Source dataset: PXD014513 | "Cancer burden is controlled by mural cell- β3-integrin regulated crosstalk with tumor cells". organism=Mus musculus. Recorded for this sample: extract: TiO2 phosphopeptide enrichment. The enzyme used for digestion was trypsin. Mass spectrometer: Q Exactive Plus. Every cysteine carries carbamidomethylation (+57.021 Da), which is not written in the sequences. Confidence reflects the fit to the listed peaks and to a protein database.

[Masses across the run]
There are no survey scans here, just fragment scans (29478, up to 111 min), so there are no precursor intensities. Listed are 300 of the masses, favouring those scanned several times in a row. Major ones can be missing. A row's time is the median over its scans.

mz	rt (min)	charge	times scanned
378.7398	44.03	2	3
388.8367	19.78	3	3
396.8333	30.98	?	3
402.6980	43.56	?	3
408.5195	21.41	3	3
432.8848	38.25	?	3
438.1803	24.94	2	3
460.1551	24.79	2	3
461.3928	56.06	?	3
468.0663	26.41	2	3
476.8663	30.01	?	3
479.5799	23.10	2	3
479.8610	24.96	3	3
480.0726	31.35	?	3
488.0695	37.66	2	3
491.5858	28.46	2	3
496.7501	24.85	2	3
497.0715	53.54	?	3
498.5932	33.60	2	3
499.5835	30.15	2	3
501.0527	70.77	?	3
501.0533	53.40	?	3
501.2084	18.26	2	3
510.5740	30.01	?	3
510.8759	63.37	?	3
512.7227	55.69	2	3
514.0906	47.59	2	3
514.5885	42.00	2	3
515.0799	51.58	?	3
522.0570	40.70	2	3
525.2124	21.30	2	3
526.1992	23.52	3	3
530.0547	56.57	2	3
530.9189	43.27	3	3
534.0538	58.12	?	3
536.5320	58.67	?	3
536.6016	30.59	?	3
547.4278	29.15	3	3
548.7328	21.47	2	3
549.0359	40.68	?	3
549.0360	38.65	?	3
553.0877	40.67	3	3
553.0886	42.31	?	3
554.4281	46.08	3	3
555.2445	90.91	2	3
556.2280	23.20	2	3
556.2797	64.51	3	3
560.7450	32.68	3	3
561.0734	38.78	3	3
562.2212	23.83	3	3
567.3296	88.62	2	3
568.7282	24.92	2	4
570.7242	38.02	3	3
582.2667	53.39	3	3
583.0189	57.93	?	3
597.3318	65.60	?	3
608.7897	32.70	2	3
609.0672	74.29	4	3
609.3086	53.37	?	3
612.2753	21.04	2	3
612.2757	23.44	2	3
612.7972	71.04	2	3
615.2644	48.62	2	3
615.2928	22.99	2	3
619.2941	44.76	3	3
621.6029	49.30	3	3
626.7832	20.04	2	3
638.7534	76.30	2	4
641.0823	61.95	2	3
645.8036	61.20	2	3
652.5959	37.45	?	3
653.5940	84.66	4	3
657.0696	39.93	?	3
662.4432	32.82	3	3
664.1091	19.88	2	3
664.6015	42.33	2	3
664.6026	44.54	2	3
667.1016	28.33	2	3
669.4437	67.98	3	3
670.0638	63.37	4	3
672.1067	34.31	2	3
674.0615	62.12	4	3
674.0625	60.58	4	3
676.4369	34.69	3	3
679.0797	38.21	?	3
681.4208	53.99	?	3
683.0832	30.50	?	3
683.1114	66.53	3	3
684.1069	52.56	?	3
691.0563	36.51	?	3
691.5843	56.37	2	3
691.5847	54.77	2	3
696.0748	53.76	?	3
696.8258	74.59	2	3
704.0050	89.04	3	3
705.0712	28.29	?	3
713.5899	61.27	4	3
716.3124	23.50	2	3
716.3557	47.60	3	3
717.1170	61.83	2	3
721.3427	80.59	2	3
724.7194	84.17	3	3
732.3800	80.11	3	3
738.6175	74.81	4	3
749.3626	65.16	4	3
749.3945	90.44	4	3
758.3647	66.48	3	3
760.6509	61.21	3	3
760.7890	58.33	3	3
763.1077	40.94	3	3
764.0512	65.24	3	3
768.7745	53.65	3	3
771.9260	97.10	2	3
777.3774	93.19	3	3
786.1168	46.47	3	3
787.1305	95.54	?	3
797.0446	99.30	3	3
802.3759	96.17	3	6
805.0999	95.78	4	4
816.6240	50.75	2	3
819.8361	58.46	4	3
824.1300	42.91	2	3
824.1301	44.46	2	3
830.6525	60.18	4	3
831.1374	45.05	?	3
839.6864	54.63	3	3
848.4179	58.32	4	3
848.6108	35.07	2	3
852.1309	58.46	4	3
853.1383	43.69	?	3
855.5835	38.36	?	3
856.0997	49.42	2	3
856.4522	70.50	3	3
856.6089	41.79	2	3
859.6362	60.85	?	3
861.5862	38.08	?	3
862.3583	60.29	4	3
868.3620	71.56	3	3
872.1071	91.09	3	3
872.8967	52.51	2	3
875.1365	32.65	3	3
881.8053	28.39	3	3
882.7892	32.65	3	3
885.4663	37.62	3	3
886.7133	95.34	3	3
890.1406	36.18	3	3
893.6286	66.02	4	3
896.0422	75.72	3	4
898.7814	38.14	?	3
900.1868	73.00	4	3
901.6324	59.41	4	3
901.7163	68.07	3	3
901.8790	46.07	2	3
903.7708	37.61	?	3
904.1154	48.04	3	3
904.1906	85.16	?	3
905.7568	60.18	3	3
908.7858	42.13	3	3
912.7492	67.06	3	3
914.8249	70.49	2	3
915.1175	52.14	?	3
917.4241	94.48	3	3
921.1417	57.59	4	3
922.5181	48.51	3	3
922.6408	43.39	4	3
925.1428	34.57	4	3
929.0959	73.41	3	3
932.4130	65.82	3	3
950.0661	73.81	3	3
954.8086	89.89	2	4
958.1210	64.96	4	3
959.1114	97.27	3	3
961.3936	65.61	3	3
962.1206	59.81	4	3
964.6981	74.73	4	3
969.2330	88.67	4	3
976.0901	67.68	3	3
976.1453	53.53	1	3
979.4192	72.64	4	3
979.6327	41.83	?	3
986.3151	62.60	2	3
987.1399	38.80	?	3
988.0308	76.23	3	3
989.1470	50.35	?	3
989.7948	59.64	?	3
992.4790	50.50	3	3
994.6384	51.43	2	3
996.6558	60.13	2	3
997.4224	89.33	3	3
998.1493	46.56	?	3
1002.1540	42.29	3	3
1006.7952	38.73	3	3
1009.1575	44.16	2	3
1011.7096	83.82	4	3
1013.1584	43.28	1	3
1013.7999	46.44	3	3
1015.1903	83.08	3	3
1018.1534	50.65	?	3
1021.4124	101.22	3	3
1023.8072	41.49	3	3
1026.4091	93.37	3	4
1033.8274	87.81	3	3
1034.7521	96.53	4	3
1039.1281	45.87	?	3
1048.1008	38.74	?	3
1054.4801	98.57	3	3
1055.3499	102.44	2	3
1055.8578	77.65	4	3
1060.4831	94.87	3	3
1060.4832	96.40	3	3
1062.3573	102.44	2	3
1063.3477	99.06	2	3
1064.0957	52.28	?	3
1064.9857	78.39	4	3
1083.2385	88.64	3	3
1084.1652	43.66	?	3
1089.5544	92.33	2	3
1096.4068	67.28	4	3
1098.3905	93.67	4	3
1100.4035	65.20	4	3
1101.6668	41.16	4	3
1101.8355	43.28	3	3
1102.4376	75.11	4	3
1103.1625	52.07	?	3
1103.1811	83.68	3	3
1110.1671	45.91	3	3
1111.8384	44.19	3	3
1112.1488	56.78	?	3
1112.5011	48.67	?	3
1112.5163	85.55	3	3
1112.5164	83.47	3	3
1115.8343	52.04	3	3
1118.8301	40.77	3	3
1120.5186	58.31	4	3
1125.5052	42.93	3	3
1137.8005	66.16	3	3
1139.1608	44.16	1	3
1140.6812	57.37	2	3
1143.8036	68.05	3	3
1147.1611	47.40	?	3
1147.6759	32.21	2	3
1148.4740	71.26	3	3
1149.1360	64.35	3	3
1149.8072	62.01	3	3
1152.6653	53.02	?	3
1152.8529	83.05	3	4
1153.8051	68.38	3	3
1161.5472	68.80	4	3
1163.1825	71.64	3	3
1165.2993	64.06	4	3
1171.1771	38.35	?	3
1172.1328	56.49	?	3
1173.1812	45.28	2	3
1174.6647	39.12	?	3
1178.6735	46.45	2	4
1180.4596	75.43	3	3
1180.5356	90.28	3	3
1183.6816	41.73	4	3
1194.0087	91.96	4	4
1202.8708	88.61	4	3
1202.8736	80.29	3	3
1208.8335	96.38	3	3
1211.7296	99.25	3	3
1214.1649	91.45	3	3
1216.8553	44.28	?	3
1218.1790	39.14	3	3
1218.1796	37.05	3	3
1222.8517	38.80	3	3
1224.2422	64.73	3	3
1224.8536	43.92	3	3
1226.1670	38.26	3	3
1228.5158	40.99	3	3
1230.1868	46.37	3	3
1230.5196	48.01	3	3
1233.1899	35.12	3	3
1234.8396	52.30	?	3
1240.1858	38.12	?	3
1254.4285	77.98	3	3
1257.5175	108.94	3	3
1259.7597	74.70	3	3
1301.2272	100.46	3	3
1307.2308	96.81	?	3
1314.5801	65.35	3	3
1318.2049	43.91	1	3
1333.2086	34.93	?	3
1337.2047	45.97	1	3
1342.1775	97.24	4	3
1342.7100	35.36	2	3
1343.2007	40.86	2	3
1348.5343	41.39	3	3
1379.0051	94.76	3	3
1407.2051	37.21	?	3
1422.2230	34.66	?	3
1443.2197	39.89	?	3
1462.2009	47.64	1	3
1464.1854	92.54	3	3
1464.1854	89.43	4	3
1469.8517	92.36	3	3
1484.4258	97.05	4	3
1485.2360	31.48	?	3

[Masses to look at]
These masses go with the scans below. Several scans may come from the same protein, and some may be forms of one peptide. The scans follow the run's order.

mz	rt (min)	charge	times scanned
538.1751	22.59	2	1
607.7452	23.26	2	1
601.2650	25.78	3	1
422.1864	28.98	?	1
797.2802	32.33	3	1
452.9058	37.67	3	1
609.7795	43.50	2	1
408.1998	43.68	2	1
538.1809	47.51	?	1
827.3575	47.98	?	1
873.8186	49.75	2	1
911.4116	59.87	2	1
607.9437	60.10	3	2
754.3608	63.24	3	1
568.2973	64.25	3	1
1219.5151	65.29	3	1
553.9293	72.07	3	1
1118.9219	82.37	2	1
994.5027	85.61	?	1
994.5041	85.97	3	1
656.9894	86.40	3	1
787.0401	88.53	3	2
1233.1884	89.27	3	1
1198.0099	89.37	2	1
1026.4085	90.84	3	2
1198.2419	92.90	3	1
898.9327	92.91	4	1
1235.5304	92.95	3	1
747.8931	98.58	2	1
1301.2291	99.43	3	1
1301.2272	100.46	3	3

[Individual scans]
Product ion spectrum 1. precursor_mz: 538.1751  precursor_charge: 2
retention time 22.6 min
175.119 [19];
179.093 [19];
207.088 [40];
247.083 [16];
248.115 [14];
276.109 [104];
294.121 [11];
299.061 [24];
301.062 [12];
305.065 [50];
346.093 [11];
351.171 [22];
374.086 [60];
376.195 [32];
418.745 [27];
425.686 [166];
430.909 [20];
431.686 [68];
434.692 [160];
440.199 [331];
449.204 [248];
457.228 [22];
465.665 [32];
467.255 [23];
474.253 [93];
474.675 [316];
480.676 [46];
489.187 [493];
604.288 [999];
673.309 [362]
Best match: S(ph)HS(ph)PMSNR
Chance of being right: 99%
Protein: Transformer-2 protein homolog alpha (Tra2a, Q6PFR5)
Annotated peaks:
- y1+, 175.119
- y3+, 376.195
- y5+, 604.288
- b2+, 305.065
- y6-H3PO4+, 673.309
- b2-H3PO4+, 207.088
- b3-H3PO4+, 374.086
- prec-H3PO4++, 489.187

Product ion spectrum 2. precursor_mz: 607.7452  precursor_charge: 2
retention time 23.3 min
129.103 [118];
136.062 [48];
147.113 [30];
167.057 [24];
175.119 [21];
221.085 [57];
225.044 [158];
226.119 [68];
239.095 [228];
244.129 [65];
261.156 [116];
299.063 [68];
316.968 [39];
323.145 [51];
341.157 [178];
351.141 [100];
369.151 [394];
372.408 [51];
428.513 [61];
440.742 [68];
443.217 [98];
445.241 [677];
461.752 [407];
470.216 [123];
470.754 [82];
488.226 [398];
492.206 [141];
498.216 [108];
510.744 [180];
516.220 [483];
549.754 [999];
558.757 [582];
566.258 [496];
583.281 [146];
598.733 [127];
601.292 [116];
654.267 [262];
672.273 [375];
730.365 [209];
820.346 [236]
Best match: SGSHFSS(ph)PSNK
Chance of being right: 80%
Next best: SGSHFS(ph)SPSNK 20%
Too few site-determining ions to place the modification firmly.
Protein: Histone-lysine N-methyltransferase SETD2 (Setd2, E9Q5F9)
Annotated peaks, assuming the first:
- y1+, 147.113
- y2+, 261.156
- y4+, 445.241
- y8++, 492.206
- b4+, 369.151
- b5+, 516.220
- y1-H2O+, 129.103
- y2-NH3+, 244.129
- y6-H3PO4+, 601.292
- y8-H3PO4++, 443.217
- b4-H2O+, 351.141
- b5-H2O+, 498.216
- b7-H3PO4+, 672.273
- a4+, 341.157
- a5+, 488.226
- prec-H3PO4++, 558.757
- prec-H2O++, 598.733

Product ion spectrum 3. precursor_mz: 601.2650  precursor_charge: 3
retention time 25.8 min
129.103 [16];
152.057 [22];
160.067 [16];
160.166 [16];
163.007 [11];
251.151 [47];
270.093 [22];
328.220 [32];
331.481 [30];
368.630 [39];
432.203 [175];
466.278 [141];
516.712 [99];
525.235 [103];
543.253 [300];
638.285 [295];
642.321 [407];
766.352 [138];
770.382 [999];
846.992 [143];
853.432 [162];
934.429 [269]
Best match: RPSDSVQPAQHS(ph)PCR
Chance of being right: 90%
Protein: Rhotekin (Rtkn, Q8C6B2)
Annotated peaks:
- y3+, 432.203
- y5++, 368.630
- y8++, 516.712
- b5+, 543.253
- b6+, 642.321
- b7+, 770.382
- y5-H3PO4+, 638.285
- y8-H3PO4+, 934.429

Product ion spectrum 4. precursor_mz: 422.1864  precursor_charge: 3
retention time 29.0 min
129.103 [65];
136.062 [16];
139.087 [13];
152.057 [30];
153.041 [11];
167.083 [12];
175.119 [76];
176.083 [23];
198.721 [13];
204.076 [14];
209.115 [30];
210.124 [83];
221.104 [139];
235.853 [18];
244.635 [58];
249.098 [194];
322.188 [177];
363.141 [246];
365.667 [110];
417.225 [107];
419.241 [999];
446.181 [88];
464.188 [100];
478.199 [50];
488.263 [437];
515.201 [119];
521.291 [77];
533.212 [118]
Best match: (pyro)-QHNTSKS(ph)PFR
Chance of being right: 95%
Protein: Histone-lysine N-methyltransferase SETD2 (Setd2, E9Q5F9)
Annotated peaks:
- y1+, 175.119
- y2+, 322.188
- y3+, 419.241
- y3++, 210.124
- b2+, 249.098
- b3+, 363.141
- b4+, 464.188
- y4-H3PO4+, 488.263
- y4-H3PO4++, 244.635
- b4-H2O+, 446.181
- b5-H2O+, 533.212
- a2+, 221.104

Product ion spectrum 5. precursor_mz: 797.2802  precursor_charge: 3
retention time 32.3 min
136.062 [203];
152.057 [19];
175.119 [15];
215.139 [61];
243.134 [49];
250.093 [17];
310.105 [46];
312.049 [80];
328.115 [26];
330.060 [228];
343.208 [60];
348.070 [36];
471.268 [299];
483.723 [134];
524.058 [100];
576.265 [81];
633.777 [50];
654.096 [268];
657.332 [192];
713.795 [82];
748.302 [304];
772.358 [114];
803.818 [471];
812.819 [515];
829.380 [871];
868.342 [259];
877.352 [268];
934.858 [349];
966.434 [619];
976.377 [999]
Best match: IET(ph)DEES(ph)CDNAHGDADQPAR
Chance of being right: 99%
Protein: Remodeling and spacing factor 1 (Rsf1, E9PWW9)
Annotated peaks:
- y1+, 175.119
- y3+, 343.208
- y4+, 471.268
- y6+, 657.332
- y7+, 772.358
- y8+, 829.380
- y9+, 966.434
- y9++, 483.723
- y11++, 576.265
- y12++, 633.777
- y13++, 713.795
- b2+, 243.134
- y14-H3PO4++, 748.302
- y15-H3PO4++, 812.819
- y16-H3PO4++, 877.352
- y17-H3PO4++, 934.858
- a2+, 215.139

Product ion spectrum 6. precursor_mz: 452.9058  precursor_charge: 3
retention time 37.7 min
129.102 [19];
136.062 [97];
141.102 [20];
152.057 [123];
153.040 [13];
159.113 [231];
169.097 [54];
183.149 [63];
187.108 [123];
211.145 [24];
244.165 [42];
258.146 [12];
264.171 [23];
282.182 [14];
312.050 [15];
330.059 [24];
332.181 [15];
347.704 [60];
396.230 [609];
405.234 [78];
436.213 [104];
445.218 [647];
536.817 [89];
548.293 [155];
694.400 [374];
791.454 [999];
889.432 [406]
Best match: SVAPLPPQRS(ph)PK
Chance of being right: 90%
Protein: Rhotekin (Rtkn, Q8C6B2)
Annotated peaks:
- y2+, 244.165
- y7+, 889.432
- y7++, 445.218
- b2+, 187.108
- b3+, 258.146
- y1-H2O+, 129.102
- y6-H3PO4+, 694.400
- y6-H3PO4++, 347.704
- y7-H3PO4+, 791.454
- y7-H3PO4++, 396.230
- y7-H2O++, 436.213
- y10-H3PO4++, 536.817
- b2-H2O+, 169.097
- a2+, 159.113
- internal PL-CO, 183.149
- internal PL, 211.145
- internal APL, 282.182

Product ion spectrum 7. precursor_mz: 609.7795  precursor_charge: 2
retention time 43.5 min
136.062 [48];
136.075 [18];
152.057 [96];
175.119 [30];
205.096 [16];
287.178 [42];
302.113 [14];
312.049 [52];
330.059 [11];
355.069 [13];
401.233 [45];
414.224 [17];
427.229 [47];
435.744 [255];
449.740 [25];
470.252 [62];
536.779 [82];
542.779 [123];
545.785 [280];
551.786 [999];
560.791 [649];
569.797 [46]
Best match: no reliable match

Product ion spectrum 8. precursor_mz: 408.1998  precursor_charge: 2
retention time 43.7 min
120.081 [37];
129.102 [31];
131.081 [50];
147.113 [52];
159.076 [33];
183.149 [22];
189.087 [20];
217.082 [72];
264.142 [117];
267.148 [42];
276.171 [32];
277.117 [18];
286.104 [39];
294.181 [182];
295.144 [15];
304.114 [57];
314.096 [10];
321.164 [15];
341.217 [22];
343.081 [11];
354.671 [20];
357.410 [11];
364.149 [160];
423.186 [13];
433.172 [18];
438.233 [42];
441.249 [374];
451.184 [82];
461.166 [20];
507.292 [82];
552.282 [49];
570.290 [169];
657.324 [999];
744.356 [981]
Best match: ASYEAFK
Chance of being right: 75%
Next best: ASTFDFK 5%; none of these 20%
Another sequence also explains some of the peaks.
Protein: Inhibitor of growth protein 3 (Ing3, Q8VEK6), if the peptide is right
Annotated peaks, assuming the first:
- y1+, 147.113
- y2+, 294.181
- y5+, 657.324
- y6+, 744.356
- b2+, 159.076
- b4+, 451.184
- y1-H2O+, 129.102
- y2-H2O+, 276.171
- b4-H2O+, 433.172
- a2+, 131.081
- a4+, 423.186
- internal YEA, 364.149
- Imm-F, 120.081

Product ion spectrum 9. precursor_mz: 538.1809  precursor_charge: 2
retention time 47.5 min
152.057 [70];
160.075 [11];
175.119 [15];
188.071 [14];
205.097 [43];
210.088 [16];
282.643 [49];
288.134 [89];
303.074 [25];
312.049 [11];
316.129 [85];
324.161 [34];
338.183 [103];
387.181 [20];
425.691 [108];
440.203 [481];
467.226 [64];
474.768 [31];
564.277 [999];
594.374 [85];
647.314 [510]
Best match: S(ph)YT(ph)PEYR
Chance of being right: 95%
Protein: Transformer-2 protein homolog alpha (Tra2a, Q6PFR5)
Annotated peaks:
- y1+, 175.119
- y2+, 338.183
- y3+, 467.226
- y4+, 564.277
- y4++, 282.643
- y5-H3PO4+, 647.314
- y5-H3PO4++, 324.161
- a2+, 303.074

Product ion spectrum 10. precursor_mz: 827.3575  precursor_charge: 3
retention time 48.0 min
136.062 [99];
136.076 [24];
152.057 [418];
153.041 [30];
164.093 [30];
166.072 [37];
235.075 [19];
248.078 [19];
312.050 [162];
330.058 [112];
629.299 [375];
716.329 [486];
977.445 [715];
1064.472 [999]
Best match: QDHPSSMGVYGQESGGFSGPGENR
Chance of being right: 60%
Next best: none of these 40%
Protein: RNA-binding protein EWS (Ewsr1, Q61545), if the peptide is right
Annotated peaks:
- y6+, 629.299
- y7+, 716.329
- y10+, 977.445
- y11+, 1064.472
- Imm-Y, 136.076

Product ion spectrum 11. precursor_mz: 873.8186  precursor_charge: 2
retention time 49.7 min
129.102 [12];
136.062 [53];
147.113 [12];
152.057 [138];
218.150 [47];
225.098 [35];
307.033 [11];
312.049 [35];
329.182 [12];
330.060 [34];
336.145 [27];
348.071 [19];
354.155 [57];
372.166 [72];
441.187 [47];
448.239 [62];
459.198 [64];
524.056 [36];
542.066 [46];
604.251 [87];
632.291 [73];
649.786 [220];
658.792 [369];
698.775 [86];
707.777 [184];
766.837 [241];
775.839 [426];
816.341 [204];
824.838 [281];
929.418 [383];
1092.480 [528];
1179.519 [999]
Best match: FSHSYLS(ph)DS(ph)DTEAK
Chance of being right: 65%
Next best: FSHS(ph)YLSDS(ph)DTEAK 15%; FSHS(ph)YLS(ph)DSDTEAK 5%; FSHSY(ph)LSDS(ph)DTEAK 5%
Too few site-determining ions to place the modification firmly.
Protein: Unconventional myosin-XVIIIa (Myo18a, Q9JMH9)
Annotated peaks, assuming the first:
- y1+, 147.113
- y2+, 218.150
- y4+, 448.239
- b3+, 372.166
- b4+, 459.198
- y1-H2O+, 129.102
- y3-H2O+, 329.182
- y6-H3PO4+, 632.291
- y12-H3PO4++, 707.777
- b3-H2O+, 354.155
- b4-H2O+, 441.187
- b5-H2O+, 604.251

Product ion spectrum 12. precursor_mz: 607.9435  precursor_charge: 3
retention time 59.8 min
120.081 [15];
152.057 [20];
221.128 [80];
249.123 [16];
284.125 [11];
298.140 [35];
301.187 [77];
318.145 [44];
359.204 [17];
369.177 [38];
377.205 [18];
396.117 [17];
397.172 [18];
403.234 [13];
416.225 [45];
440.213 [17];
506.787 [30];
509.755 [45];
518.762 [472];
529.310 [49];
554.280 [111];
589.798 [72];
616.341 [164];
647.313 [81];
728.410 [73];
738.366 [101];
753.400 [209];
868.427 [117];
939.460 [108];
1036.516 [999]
Best match: TFS(ph)LDAAPADHSLGPSR
Chance of being right: 99%
Protein: Rhotekin (Rtkn, Q8C6B2)
Annotated peaks:
- y3+, 359.204
- y4+, 416.225
- y5+, 529.310
- y6+, 616.341
- y7+, 753.400
- y7++, 377.205
- y8+, 868.427
- y9+, 939.460
- y10+, 1036.516
- y10++, 518.762
- y11++, 554.280
- y12++, 589.798
- y13++, 647.313
- b2+, 249.123
- y10-H2O++, 509.755
- y15-H3PO4++, 738.366
- b3-H3PO4+, 318.145
- a2+, 221.128
- internal PAD, 284.125
- internal S(ph)LD, 396.117
- Imm-F, 120.081

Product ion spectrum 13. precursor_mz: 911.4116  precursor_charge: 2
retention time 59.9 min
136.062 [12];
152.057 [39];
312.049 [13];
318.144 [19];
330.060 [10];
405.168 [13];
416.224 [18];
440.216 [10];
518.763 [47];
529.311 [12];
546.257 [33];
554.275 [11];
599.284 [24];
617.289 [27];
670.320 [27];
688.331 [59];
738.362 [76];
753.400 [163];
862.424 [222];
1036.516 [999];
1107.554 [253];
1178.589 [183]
Same neutral mass as scan 12, in a different charge state and at about the same time. Recurring here: that scan's y4+, y5+, y7+, y10+, y10++ and y11++.
Best match: TFS(ph)LDAAPADHSLGPSR
Chance of being right: 95%
Protein: Rhotekin (Rtkn, Q8C6B2)
Annotated peaks:
- y4+, 416.224
- y5+, 529.311
- y7+, 753.400
- y10+, 1036.516
- y10++, 518.763
- y11+, 1107.554
- y11++, 554.275
- y12+, 1178.589
- y15-H3PO4++, 738.362
- b3-H3PO4+, 318.144
- b5-H3PO4+, 546.257
- b6-H3PO4+, 617.289
- b7-H3PO4+, 688.331
- prec-H3PO4++, 862.424

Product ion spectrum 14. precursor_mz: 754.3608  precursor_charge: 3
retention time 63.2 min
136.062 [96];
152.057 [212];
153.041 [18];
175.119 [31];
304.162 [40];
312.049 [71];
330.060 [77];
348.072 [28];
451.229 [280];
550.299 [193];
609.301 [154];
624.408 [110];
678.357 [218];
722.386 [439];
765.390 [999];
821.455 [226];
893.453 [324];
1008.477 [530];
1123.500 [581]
Best match: KTS(ph)LVIVESTDDQSQVFER
Chance of being right: 60%
Next best: KT(ph)SLVIVESTDDQSQVFER 35%
Too few site-determining ions to place the modification firmly.
Protein: Ankyrin-2 (Ank2, Q8C8R3)
Annotated peaks, assuming the first:
- y1+, 175.119
- y2+, 304.162
- y3+, 451.229
- y4+, 550.299
- y5+, 678.357
- y6+, 765.390
- y7+, 893.453
- y8+, 1008.477
- y9+, 1123.500
- b5+, 609.301
- b6+, 722.386
- b7+, 821.455
- b6-H3PO4+, 624.408

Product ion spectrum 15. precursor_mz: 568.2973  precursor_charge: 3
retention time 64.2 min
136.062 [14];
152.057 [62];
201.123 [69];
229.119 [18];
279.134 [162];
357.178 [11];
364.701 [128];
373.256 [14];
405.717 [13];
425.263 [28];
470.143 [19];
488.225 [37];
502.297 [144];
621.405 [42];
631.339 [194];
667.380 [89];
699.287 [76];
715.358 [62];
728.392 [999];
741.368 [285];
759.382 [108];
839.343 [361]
Best match: DIQKLS(ph)PIPEEVVR
Chance of being right: 99%
Protein: Remodeling and spacing factor 1 (Rsf1, E9PWW9)
Annotated peaks:
- y3+, 373.256
- y4+, 502.297
- y5+, 631.339
- y6+, 728.392
- y6++, 364.701
- b2+, 229.119
- b3+, 357.178
- b12++, 715.358
- b6-H3PO4+, 667.380
- a2+, 201.123

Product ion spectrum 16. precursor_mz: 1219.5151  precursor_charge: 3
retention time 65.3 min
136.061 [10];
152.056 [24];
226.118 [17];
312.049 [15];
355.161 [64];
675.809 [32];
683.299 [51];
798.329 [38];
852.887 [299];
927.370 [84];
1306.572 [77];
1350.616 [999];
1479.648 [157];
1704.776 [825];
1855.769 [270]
Best match: YVS(ph)SDGTEKEEVTMQGMPQEPVNIEDGDNYSK
Chance of being right: 25%
Next best: YVSS(ph)DGTEKEEVTMQGMPQEPVNIEDGDNYSK 25%; YVSSDGT(ph)EKEEVTMQGMPQEPVNIEDGDNYSK 10%; none of these 40%
Too few site-determining ions to place the modification firmly.
Protein: Ankyrin-2 (Ank2, Q8C8R3), if the peptide is right
Annotated peaks, assuming the first:
- y6+, 683.299
- y7+, 798.329
- y8+, 927.370
- y12+, 1350.616
- y12++, 675.809
- y13+, 1479.648
- y15+, 1704.776
- y15++, 852.887
- b12-H3PO4+, 1306.572
- internal PQ, 226.118
- internal PQE, 355.161

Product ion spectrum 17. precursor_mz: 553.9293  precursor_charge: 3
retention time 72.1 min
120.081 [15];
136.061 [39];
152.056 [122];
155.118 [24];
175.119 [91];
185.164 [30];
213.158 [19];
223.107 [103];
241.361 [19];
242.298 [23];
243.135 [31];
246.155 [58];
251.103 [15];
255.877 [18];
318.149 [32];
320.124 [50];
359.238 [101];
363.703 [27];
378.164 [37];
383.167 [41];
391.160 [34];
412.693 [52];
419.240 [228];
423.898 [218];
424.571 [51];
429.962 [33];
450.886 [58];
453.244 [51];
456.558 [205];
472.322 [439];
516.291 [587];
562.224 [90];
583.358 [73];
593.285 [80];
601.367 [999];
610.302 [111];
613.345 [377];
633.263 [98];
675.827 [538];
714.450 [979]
Best match: SYS(ph)AGNASQLELLAR
Chance of being right: 80%
Next best: SYSAGNAS(ph)QLELLAR 10%; S(ph)YSAGNASQLELLAR 5%
Too few site-determining ions to place the modification firmly.
Protein: KN motif and ankyrin repeat domains 1 (Kank1, E9Q238)
Annotated peaks, assuming the first:
- y1+, 175.119
- y2+, 246.155
- y3+, 359.238
- y4+, 472.322
- y5+, 601.367
- y6+, 714.450
- b2+, 251.103
- y5-H2O+, 583.358
- b3-H3PO4+, 320.124
- b4-H3PO4+, 391.160
- b6-H3PO4+, 562.224
- b7-H3PO4+, 633.263
- a2+, 223.107
- internal LE, 243.135

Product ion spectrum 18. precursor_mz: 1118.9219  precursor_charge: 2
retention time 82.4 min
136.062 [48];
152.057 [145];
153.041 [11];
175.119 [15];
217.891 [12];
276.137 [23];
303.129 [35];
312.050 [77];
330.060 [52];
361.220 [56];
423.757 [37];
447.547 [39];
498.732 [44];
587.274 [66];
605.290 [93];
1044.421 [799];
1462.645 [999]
Best match: SSQFEGTFLGS(ph)ES(ph)DEDSVR
Chance of being right: 15%
Next best: SSQFEGT(ph)FLGS(ph)ESDEDSVR 15%; SSQFEGT(ph)FLGSES(ph)DEDSVR 10%; none of these 60%
Too few site-determining ions to place the modification firmly.
Protein: Histone-lysine N-methyltransferase SETD2 (Setd2, E9Q5F9), if the peptide is right
Annotated peaks, assuming the first:
- y1+, 175.119
- y3+, 361.220
- y5+, 605.290
- b3+, 303.129
- y5-H2O+, 587.274

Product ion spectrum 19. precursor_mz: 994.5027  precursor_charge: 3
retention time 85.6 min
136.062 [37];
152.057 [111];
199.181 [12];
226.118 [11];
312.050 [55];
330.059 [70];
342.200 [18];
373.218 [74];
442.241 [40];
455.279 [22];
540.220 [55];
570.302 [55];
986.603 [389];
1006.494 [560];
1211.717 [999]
Best match: LLDLVVHPVPQPSQCLEFIQQS(ph)PTR
Chance of being right: 90%
Protein: Protein ELYS (Ahctf1, Q8CJF7)
Annotated peaks:
- y3+, 373.218
- y4+, 540.220
- b3+, 342.200
- b4+, 455.279
- b9+, 986.603
- b11+, 1211.717
- y4-H3PO4+, 442.241
- y5-H3PO4+, 570.302
- a2+, 199.181
- internal PQ, 226.118

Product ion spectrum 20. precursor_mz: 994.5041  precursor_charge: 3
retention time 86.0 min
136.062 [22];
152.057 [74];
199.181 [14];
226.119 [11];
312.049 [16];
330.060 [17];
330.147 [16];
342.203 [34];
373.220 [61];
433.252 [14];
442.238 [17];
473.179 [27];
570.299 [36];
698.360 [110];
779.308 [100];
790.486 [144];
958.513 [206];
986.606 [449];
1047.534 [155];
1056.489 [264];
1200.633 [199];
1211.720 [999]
The same precursor as scan 19 and at about the same time. Recurring here: that scan's b3+, b9+, b11+ and y3+.
Best match: LLDLVVHPVPQPSQCLEFIQQS(ph)PTR
Chance of being right: 90%
Protein: Protein ELYS (Ahctf1, Q8CJF7)
Annotated peaks:
- y3+, 373.220
- y8+, 1056.489
- b3+, 342.203
- b7+, 790.486
- b9+, 986.606
- b11+, 1211.720
- y4-H3PO4+, 442.238
- y5-H3PO4+, 570.299
- y6-H3PO4+, 698.360
- y6-NH3+, 779.308
- y8-H3PO4+, 958.513
- y10-H3PO4+, 1200.633
- y18-H3PO4++, 1047.534
- a2+, 199.181
- internal PQ, 226.119
- internal PSQC, 473.179

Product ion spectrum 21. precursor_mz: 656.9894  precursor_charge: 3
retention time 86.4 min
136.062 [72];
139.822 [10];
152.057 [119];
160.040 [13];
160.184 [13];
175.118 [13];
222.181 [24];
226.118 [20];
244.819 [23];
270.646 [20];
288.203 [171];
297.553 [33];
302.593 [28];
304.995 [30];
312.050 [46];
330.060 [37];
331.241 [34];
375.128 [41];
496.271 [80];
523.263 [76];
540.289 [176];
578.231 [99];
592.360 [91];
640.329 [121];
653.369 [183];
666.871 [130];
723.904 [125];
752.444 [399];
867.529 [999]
Best match: (ac)-AQNS(ph)PQLDIQVLHDLR
Chance of being right: 90%
Protein: TGF-beta-activated kinase 1 and MAP3K7-binding protein 3 (Tab3, Q571K4)
Annotated peaks:
- y1+, 175.118
- y2+, 288.203
- y4+, 540.289
- y4++, 270.646
- y5+, 653.369
- y6+, 752.444
- y12++, 723.904
- y4-NH3+, 523.263
- y11-NH3++, 666.871
- internal PQ, 226.118

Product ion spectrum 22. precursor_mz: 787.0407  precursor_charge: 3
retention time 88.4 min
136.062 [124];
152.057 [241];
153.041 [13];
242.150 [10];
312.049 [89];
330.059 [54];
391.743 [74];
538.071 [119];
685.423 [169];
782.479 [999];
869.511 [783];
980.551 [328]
Best match: SDSSGGYTLS(ph)DVIQSPPSAGLLK
Chance of being right: 10%
Next best: SDSS(ph)GGYTLSDVIQSPPSAGLLK 10%; SDS(ph)SGGYTLSDVIQSPPSAGLLK 10%; S(ph)DSSGGYTLSDVIQSPPSAGLLK 10%; none of these 60%
Too few site-determining ions to place the modification firmly.
Protein: Inhibitor of Bruton tyrosine kinase (Ibtk, Q6ZPR6), if the peptide is right
Annotated peaks, assuming the first:
- y7+, 685.423
- y8+, 782.479
- y8++, 391.743
- y9+, 869.511
- y10-NH3+, 980.551
- internal IQ, 242.150

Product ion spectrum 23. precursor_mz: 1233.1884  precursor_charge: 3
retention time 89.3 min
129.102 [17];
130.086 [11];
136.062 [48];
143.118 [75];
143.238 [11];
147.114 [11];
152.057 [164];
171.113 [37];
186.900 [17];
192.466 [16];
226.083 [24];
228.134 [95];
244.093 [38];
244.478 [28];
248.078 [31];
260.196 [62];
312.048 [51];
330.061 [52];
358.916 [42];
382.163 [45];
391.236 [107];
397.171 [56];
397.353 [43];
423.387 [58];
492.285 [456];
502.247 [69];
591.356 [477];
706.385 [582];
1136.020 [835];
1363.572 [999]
Best match: GIINEDDDNDDIMLAADHDLGDDENS(ph)VDVTMLK
Chance of being right: 90%
Protein: WD repeat and HMG-box DNA-binding protein 1 (Wdhd1, P59328)
Annotated peaks:
- y1+, 147.114
- y2+, 260.196
- y3+, 391.236
- y4+, 492.285
- y5+, 591.356
- y6+, 706.385
- b2+, 171.113
- b25++, 1363.572
- y1-H2O+, 129.102
- y1-NH3+, 130.086
- y21-H3PO4++, 1136.020
- a2+, 143.118
- internal NE-H2O, 226.083
- internal IN, 228.134
- internal NE, 244.093

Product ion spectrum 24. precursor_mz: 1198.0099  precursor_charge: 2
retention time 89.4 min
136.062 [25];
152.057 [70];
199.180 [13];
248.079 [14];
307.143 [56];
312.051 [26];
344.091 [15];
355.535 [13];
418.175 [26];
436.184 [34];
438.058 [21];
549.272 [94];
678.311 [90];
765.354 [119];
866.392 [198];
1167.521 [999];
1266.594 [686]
Best match: IISENS(ph)MDSAVSDVTSELECK isolated at M+1
Chance of being right: 35%
Next best: IIS(ph)ENSMDSAVSDVTSELECK isolated at M+1 25%; IISENSMDS(ph)AVSDVTSELECK isolated at M+1 25%
Too few site-determining ions to place the modification firmly.
Protein: Histone-lysine N-methyltransferase SETD2 (Setd2, E9Q5F9)
Annotated peaks, assuming the first:
- y2+, 307.143
- y3+, 436.184
- y4+, 549.272
- y5+, 678.311
- y6+, 765.354
- y7+, 866.392
- y10+, 1167.521
- y11+, 1266.594
- y3-H2O+, 418.175
- a2+, 199.180

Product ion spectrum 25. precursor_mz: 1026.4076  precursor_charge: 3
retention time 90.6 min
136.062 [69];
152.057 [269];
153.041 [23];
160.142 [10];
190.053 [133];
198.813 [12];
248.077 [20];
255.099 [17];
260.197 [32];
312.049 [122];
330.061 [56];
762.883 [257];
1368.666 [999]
Best match: unassigned

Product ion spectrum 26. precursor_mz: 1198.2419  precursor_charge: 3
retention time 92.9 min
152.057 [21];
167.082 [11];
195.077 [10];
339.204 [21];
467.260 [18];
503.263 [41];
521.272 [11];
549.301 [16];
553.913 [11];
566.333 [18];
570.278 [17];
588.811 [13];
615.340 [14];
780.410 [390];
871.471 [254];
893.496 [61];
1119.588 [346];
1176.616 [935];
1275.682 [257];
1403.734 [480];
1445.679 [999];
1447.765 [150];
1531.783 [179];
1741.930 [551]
Best match: VS(ph)PPAS(ph)PTLDVELGAGEAPLQGAVGPELPLGGSHGR
Chance of being right: 55%
Next best: VS(ph)PPASPT(ph)LDVELGAGEAPLQGAVGPELPLGGSHGR 15%; VSPPAS(ph)PT(ph)LDVELGAGEAPLQGAVGPELPLGGSHGR 15%
Too few site-determining ions to place the modification firmly.
Protein: E3 ubiquitin-protein ligase SH3RF1 (Sh3rf1, Q69ZI1)
Annotated peaks, assuming the first:
- y6+, 570.278
- y8+, 780.410
- y9+, 893.496
- y11+, 1119.588
- y12+, 1176.616
- y12++, 588.811
- y13+, 1275.682
- y15+, 1403.734
- y16+, 1531.783
- y18+, 1741.930
- y18++, 871.471
- y30++, 1447.765
- y10-NH3++, 503.263
- internal PLQ, 339.204
- internal PLQGA, 467.260
- internal PLQGAV, 566.333

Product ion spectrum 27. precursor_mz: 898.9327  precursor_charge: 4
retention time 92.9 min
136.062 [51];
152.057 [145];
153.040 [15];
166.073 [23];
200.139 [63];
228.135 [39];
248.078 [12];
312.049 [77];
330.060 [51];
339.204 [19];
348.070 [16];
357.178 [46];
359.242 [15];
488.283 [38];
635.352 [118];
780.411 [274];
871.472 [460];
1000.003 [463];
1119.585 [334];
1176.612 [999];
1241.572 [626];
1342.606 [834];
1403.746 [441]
Best match: VS(ph)PPAS(ph)PTLDVELGAGEAPLQGAVGPELPLGGSHGR
Chance of being right: 50%
Next best: VSPPAS(ph)PT(ph)LDVELGAGEAPLQGAVGPELPLGGSHGR 5%; VS(ph)PPASPT(ph)LDVELGAGEAPLQGAVGPELPLGGSHGR 5%; none of these 40%
Too few site-determining ions to place the modification firmly.
Protein: E3 ubiquitin-protein ligase SH3RF1 (Sh3rf1, Q69ZI1), if the peptide is right
Annotated peaks, assuming the first:
- y8+, 780.411
- y11+, 1119.585
- y12+, 1176.612
- y15+, 1403.746
- y18++, 871.472
- y21++, 1000.003
- internal GAV, 228.135
- internal PLQ, 339.204

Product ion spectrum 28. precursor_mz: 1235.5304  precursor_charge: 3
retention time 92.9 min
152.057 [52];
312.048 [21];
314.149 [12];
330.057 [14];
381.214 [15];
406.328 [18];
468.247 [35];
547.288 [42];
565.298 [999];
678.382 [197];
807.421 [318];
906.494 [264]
Best match: VEKDYNDLFDGDDTSS(ph)AGDFLNDNAVEIPSFSK
Chance of being right: 25%
Next best: VEKDYNDLFDGDDTS(ph)SAGDFLNDNAVEIPSFSK 25%; VEKDYNDLFDGDDT(ph)SSAGDFLNDNAVEIPSFSK 10%; none of these 40%
Too few site-determining ions to place the modification firmly.
Protein: WD repeat and HMG-box DNA-binding protein 1 (Wdhd1, P59328), if the peptide is right
Annotated peaks, assuming the first:
- y3+, 381.214
- y4+, 468.247
- y5+, 565.298
- y6+, 678.382
- y7+, 807.421
- y8+, 906.494
- y5-H2O+, 547.288

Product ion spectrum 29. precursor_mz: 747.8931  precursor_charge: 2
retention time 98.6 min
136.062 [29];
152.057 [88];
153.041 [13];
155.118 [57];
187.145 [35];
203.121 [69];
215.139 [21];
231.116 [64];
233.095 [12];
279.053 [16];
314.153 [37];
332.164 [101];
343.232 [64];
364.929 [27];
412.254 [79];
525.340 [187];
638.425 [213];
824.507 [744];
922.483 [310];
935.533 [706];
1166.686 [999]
Best match: VMTLQWLIS(ph)PVK
Chance of being right: 99%
Protein: Holliday junction recognition protein (Hjurp, Q6PG16)
Annotated peaks:
- y3+, 343.232
- y7+, 922.483
- b2+, 231.116
- b3+, 332.164
- y4-H3PO4+, 412.254
- y5-H3PO4+, 525.340
- y6-H3PO4+, 638.425
- y7-H3PO4+, 824.507
- y10-H3PO4+, 1166.686
- b3-H2O+, 314.153
- a2+, 203.121
- internal TL-CO, 187.145
- internal TL, 215.139
- internal MT, 233.095

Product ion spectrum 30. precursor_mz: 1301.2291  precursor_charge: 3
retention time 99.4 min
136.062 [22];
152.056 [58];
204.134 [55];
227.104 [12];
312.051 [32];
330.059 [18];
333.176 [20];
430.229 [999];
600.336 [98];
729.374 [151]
Best match: RPPGDVLETFNFLENADDS(ph)DEEENDMIEGIPEGK
Chance of being right: 45%
Next best: RPPGDVLET(ph)FNFLENADDSDEEENDMIEGIPEGK 15%; none of these 40%
Too few site-determining ions to place the modification firmly.
Protein: Striatin-3 (Strn3, Q9ERG2), if the peptide is right
Annotated peaks, assuming the first:
- y2+, 204.134
- y3+, 333.176
- y4+, 430.229
- y6+, 600.336
- y7+, 729.374
- internal PE, 227.104

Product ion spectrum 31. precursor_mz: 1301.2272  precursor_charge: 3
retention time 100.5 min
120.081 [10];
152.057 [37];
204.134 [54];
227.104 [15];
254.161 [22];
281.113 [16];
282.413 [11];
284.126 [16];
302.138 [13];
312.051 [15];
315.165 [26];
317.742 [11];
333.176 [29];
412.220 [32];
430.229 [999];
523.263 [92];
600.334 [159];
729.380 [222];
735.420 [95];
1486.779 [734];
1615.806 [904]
Best match: RPPGDVLETFNFLENADDS(ph)DEEENDMIEGIPEGK
Chance of being right: 75%
Next best: RPPGDVLET(ph)FNFLENADDSDEEENDMIEGIPEGK 15%
Too few site-determining ions to place the modification firmly.
Protein: Striatin-3 (Strn3, Q9ERG2)
Annotated peaks, assuming the first:
- y2+, 204.134
- y3+, 333.176
- y4+, 430.229
- y6+, 600.334
- y7+, 729.380
- b2+, 254.161
- b5+, 523.263
- b7+, 735.420
- b13+, 1486.779
- b14+, 1615.806
- y3-H2O+, 315.165
- y4-H2O+, 412.220
- internal PE, 227.104
- internal PEG, 284.126
- Imm-F, 120.081

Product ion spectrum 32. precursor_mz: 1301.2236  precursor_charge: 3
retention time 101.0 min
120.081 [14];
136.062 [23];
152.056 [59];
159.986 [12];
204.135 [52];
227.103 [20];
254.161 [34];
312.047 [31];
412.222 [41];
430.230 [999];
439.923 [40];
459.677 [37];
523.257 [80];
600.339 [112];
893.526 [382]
Best match: RPPGDVLETFNFLENADDS(ph)DEEENDMIEGIPEGK
Chance of being right: 45%
Next best: RPPGDVLET(ph)FNFLENADDSDEEENDMIEGIPEGK 15%; none of these 40%
Too few site-determining ions to place the modification firmly.
Protein: Striatin-3 (Strn3, Q9ERG2), if the peptide is right
Annotated peaks, assuming the first:
- y2+, 204.135
- y4+, 430.230
- y6+, 600.339
- b2+, 254.161
- b5+, 523.257
- y4-H2O+, 412.222
- internal PE, 227.103
- Imm-F, 120.081

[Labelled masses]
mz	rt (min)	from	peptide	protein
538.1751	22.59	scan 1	S(ph)HS(ph)PMSNR	Tra2a
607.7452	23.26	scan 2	SGSHFSS(ph)PSNK (site uncertain)	Setd2
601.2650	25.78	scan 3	RPSDSVQPAQHS(ph)PCR	Rtkn
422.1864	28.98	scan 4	(pyro)-QHNTSKS(ph)PFR	Setd2
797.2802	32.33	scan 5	IET(ph)DEES(ph)CDNAHGDADQPAR	Rsf1
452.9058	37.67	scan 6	SVAPLPPQRS(ph)PK	Rtkn
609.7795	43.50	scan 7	unknown	-
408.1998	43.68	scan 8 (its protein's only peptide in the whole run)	ASYEAFK (uncertain)	Ing3, if the peptide is right (rests on one peptide)
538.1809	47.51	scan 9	S(ph)YT(ph)PEYR	Tra2a
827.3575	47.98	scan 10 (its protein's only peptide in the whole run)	QDHPSSMGVYGQESGGFSGPGENR (uncertain)	Ewsr1, if the peptide is right (rests on one peptide)
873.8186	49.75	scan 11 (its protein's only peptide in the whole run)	FSHSYLS(ph)DS(ph)DTEAK (site uncertain)	Myo18a (rests on one peptide)
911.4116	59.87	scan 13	TFS(ph)LDAAPADHSLGPSR	Rtkn
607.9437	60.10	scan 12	TFS(ph)LDAAPADHSLGPSR	Rtkn
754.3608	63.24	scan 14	KTS(ph)LVIVESTDDQSQVFER (site uncertain)	Ank2
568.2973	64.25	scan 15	DIQKLS(ph)PIPEEVVR	Rsf1
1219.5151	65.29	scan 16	YVS(ph)SDGTEKEEVTMQGMPQEPVNIEDGDNYSK (only a guess)	Ank2, if the peptide is right
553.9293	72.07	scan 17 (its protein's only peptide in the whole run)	SYS(ph)AGNASQLELLAR (site uncertain)	Kank1 (rests on one peptide)
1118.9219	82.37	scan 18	SSQFEGTFLGS(ph)ES(ph)DEDSVR (only a guess)	Setd2, if the peptide is right
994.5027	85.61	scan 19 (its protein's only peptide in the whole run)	LLDLVVHPVPQPSQCLEFIQQS(ph)PTR	Ahctf1 (rests on one peptide)
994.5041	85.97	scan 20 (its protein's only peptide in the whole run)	LLDLVVHPVPQPSQCLEFIQQS(ph)PTR	Ahctf1 (rests on one peptide)
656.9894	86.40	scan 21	(ac)-AQNS(ph)PQLDIQVLHDLR	Tab3
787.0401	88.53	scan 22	SDSSGGYTLS(ph)DVIQSPPSAGLLK (only a guess)	Ibtk, if the peptide is right
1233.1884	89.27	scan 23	GIINEDDDNDDIMLAADHDLGDDENS(ph)VDVTMLK	Wdhd1
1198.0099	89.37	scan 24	IISENS(ph)MDSAVSDVTSELECK isolated at M+1 (site uncertain)	Setd2
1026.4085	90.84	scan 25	unknown	-
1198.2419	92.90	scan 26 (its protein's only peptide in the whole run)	VS(ph)PPAS(ph)PTLDVELGAGEAPLQGAVGPELPLGGSHGR (site uncertain)	Sh3rf1 (rests on one peptide)
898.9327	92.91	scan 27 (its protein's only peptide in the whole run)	VS(ph)PPAS(ph)PTLDVELGAGEAPLQGAVGPELPLGGSHGR (only a guess)	Sh3rf1, if the peptide is right (rests on one peptide)
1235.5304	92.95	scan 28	VEKDYNDLFDGDDTSS(ph)AGDFLNDNAVEIPSFSK (only a guess)	Wdhd1, if the peptide is right
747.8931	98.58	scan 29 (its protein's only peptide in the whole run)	VMTLQWLIS(ph)PVK	Hjurp (rests on one peptide)
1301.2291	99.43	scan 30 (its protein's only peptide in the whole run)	RPPGDVLETFNFLENADDS(ph)DEEENDMIEGIPEGK (only a guess)	Strn3, if the peptide is right (rests on one peptide)
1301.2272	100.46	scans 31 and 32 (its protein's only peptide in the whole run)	RPPGDVLETFNFLENADDS(ph)DEEENDMIEGIPEGK (site uncertain)	Strn3 (rests on one peptide)

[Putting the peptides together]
- Scans 1 and 9: 2 peptides of Transformer-2 protein homolog alpha (Tra2a, Q6PFR5). These scans cover residues 84-90 and 96-103 of its 281 residues.
- Scans 2, 4 and 24: 3 peptides of Histone-lysine N-methyltransferase SETD2 (Setd2, E9Q5F9). These scans cover residues 737-746, 1320-1330 and 1857-1877 of its 2537 residues. Scan 18 may belong here too.
- Scans 3, 6, 12 and 13: 3 peptides of Rhotekin (Rtkn, Q8C6B2). These scans cover residues 104-118 and 518-546 of its 564 residues.
- Scans 5 and 15: 2 peptides of Remodeling and spacing factor 1 (Rsf1, E9PWW9). These scans cover residues 603-616 and 1306-1325 of its 1441 residues.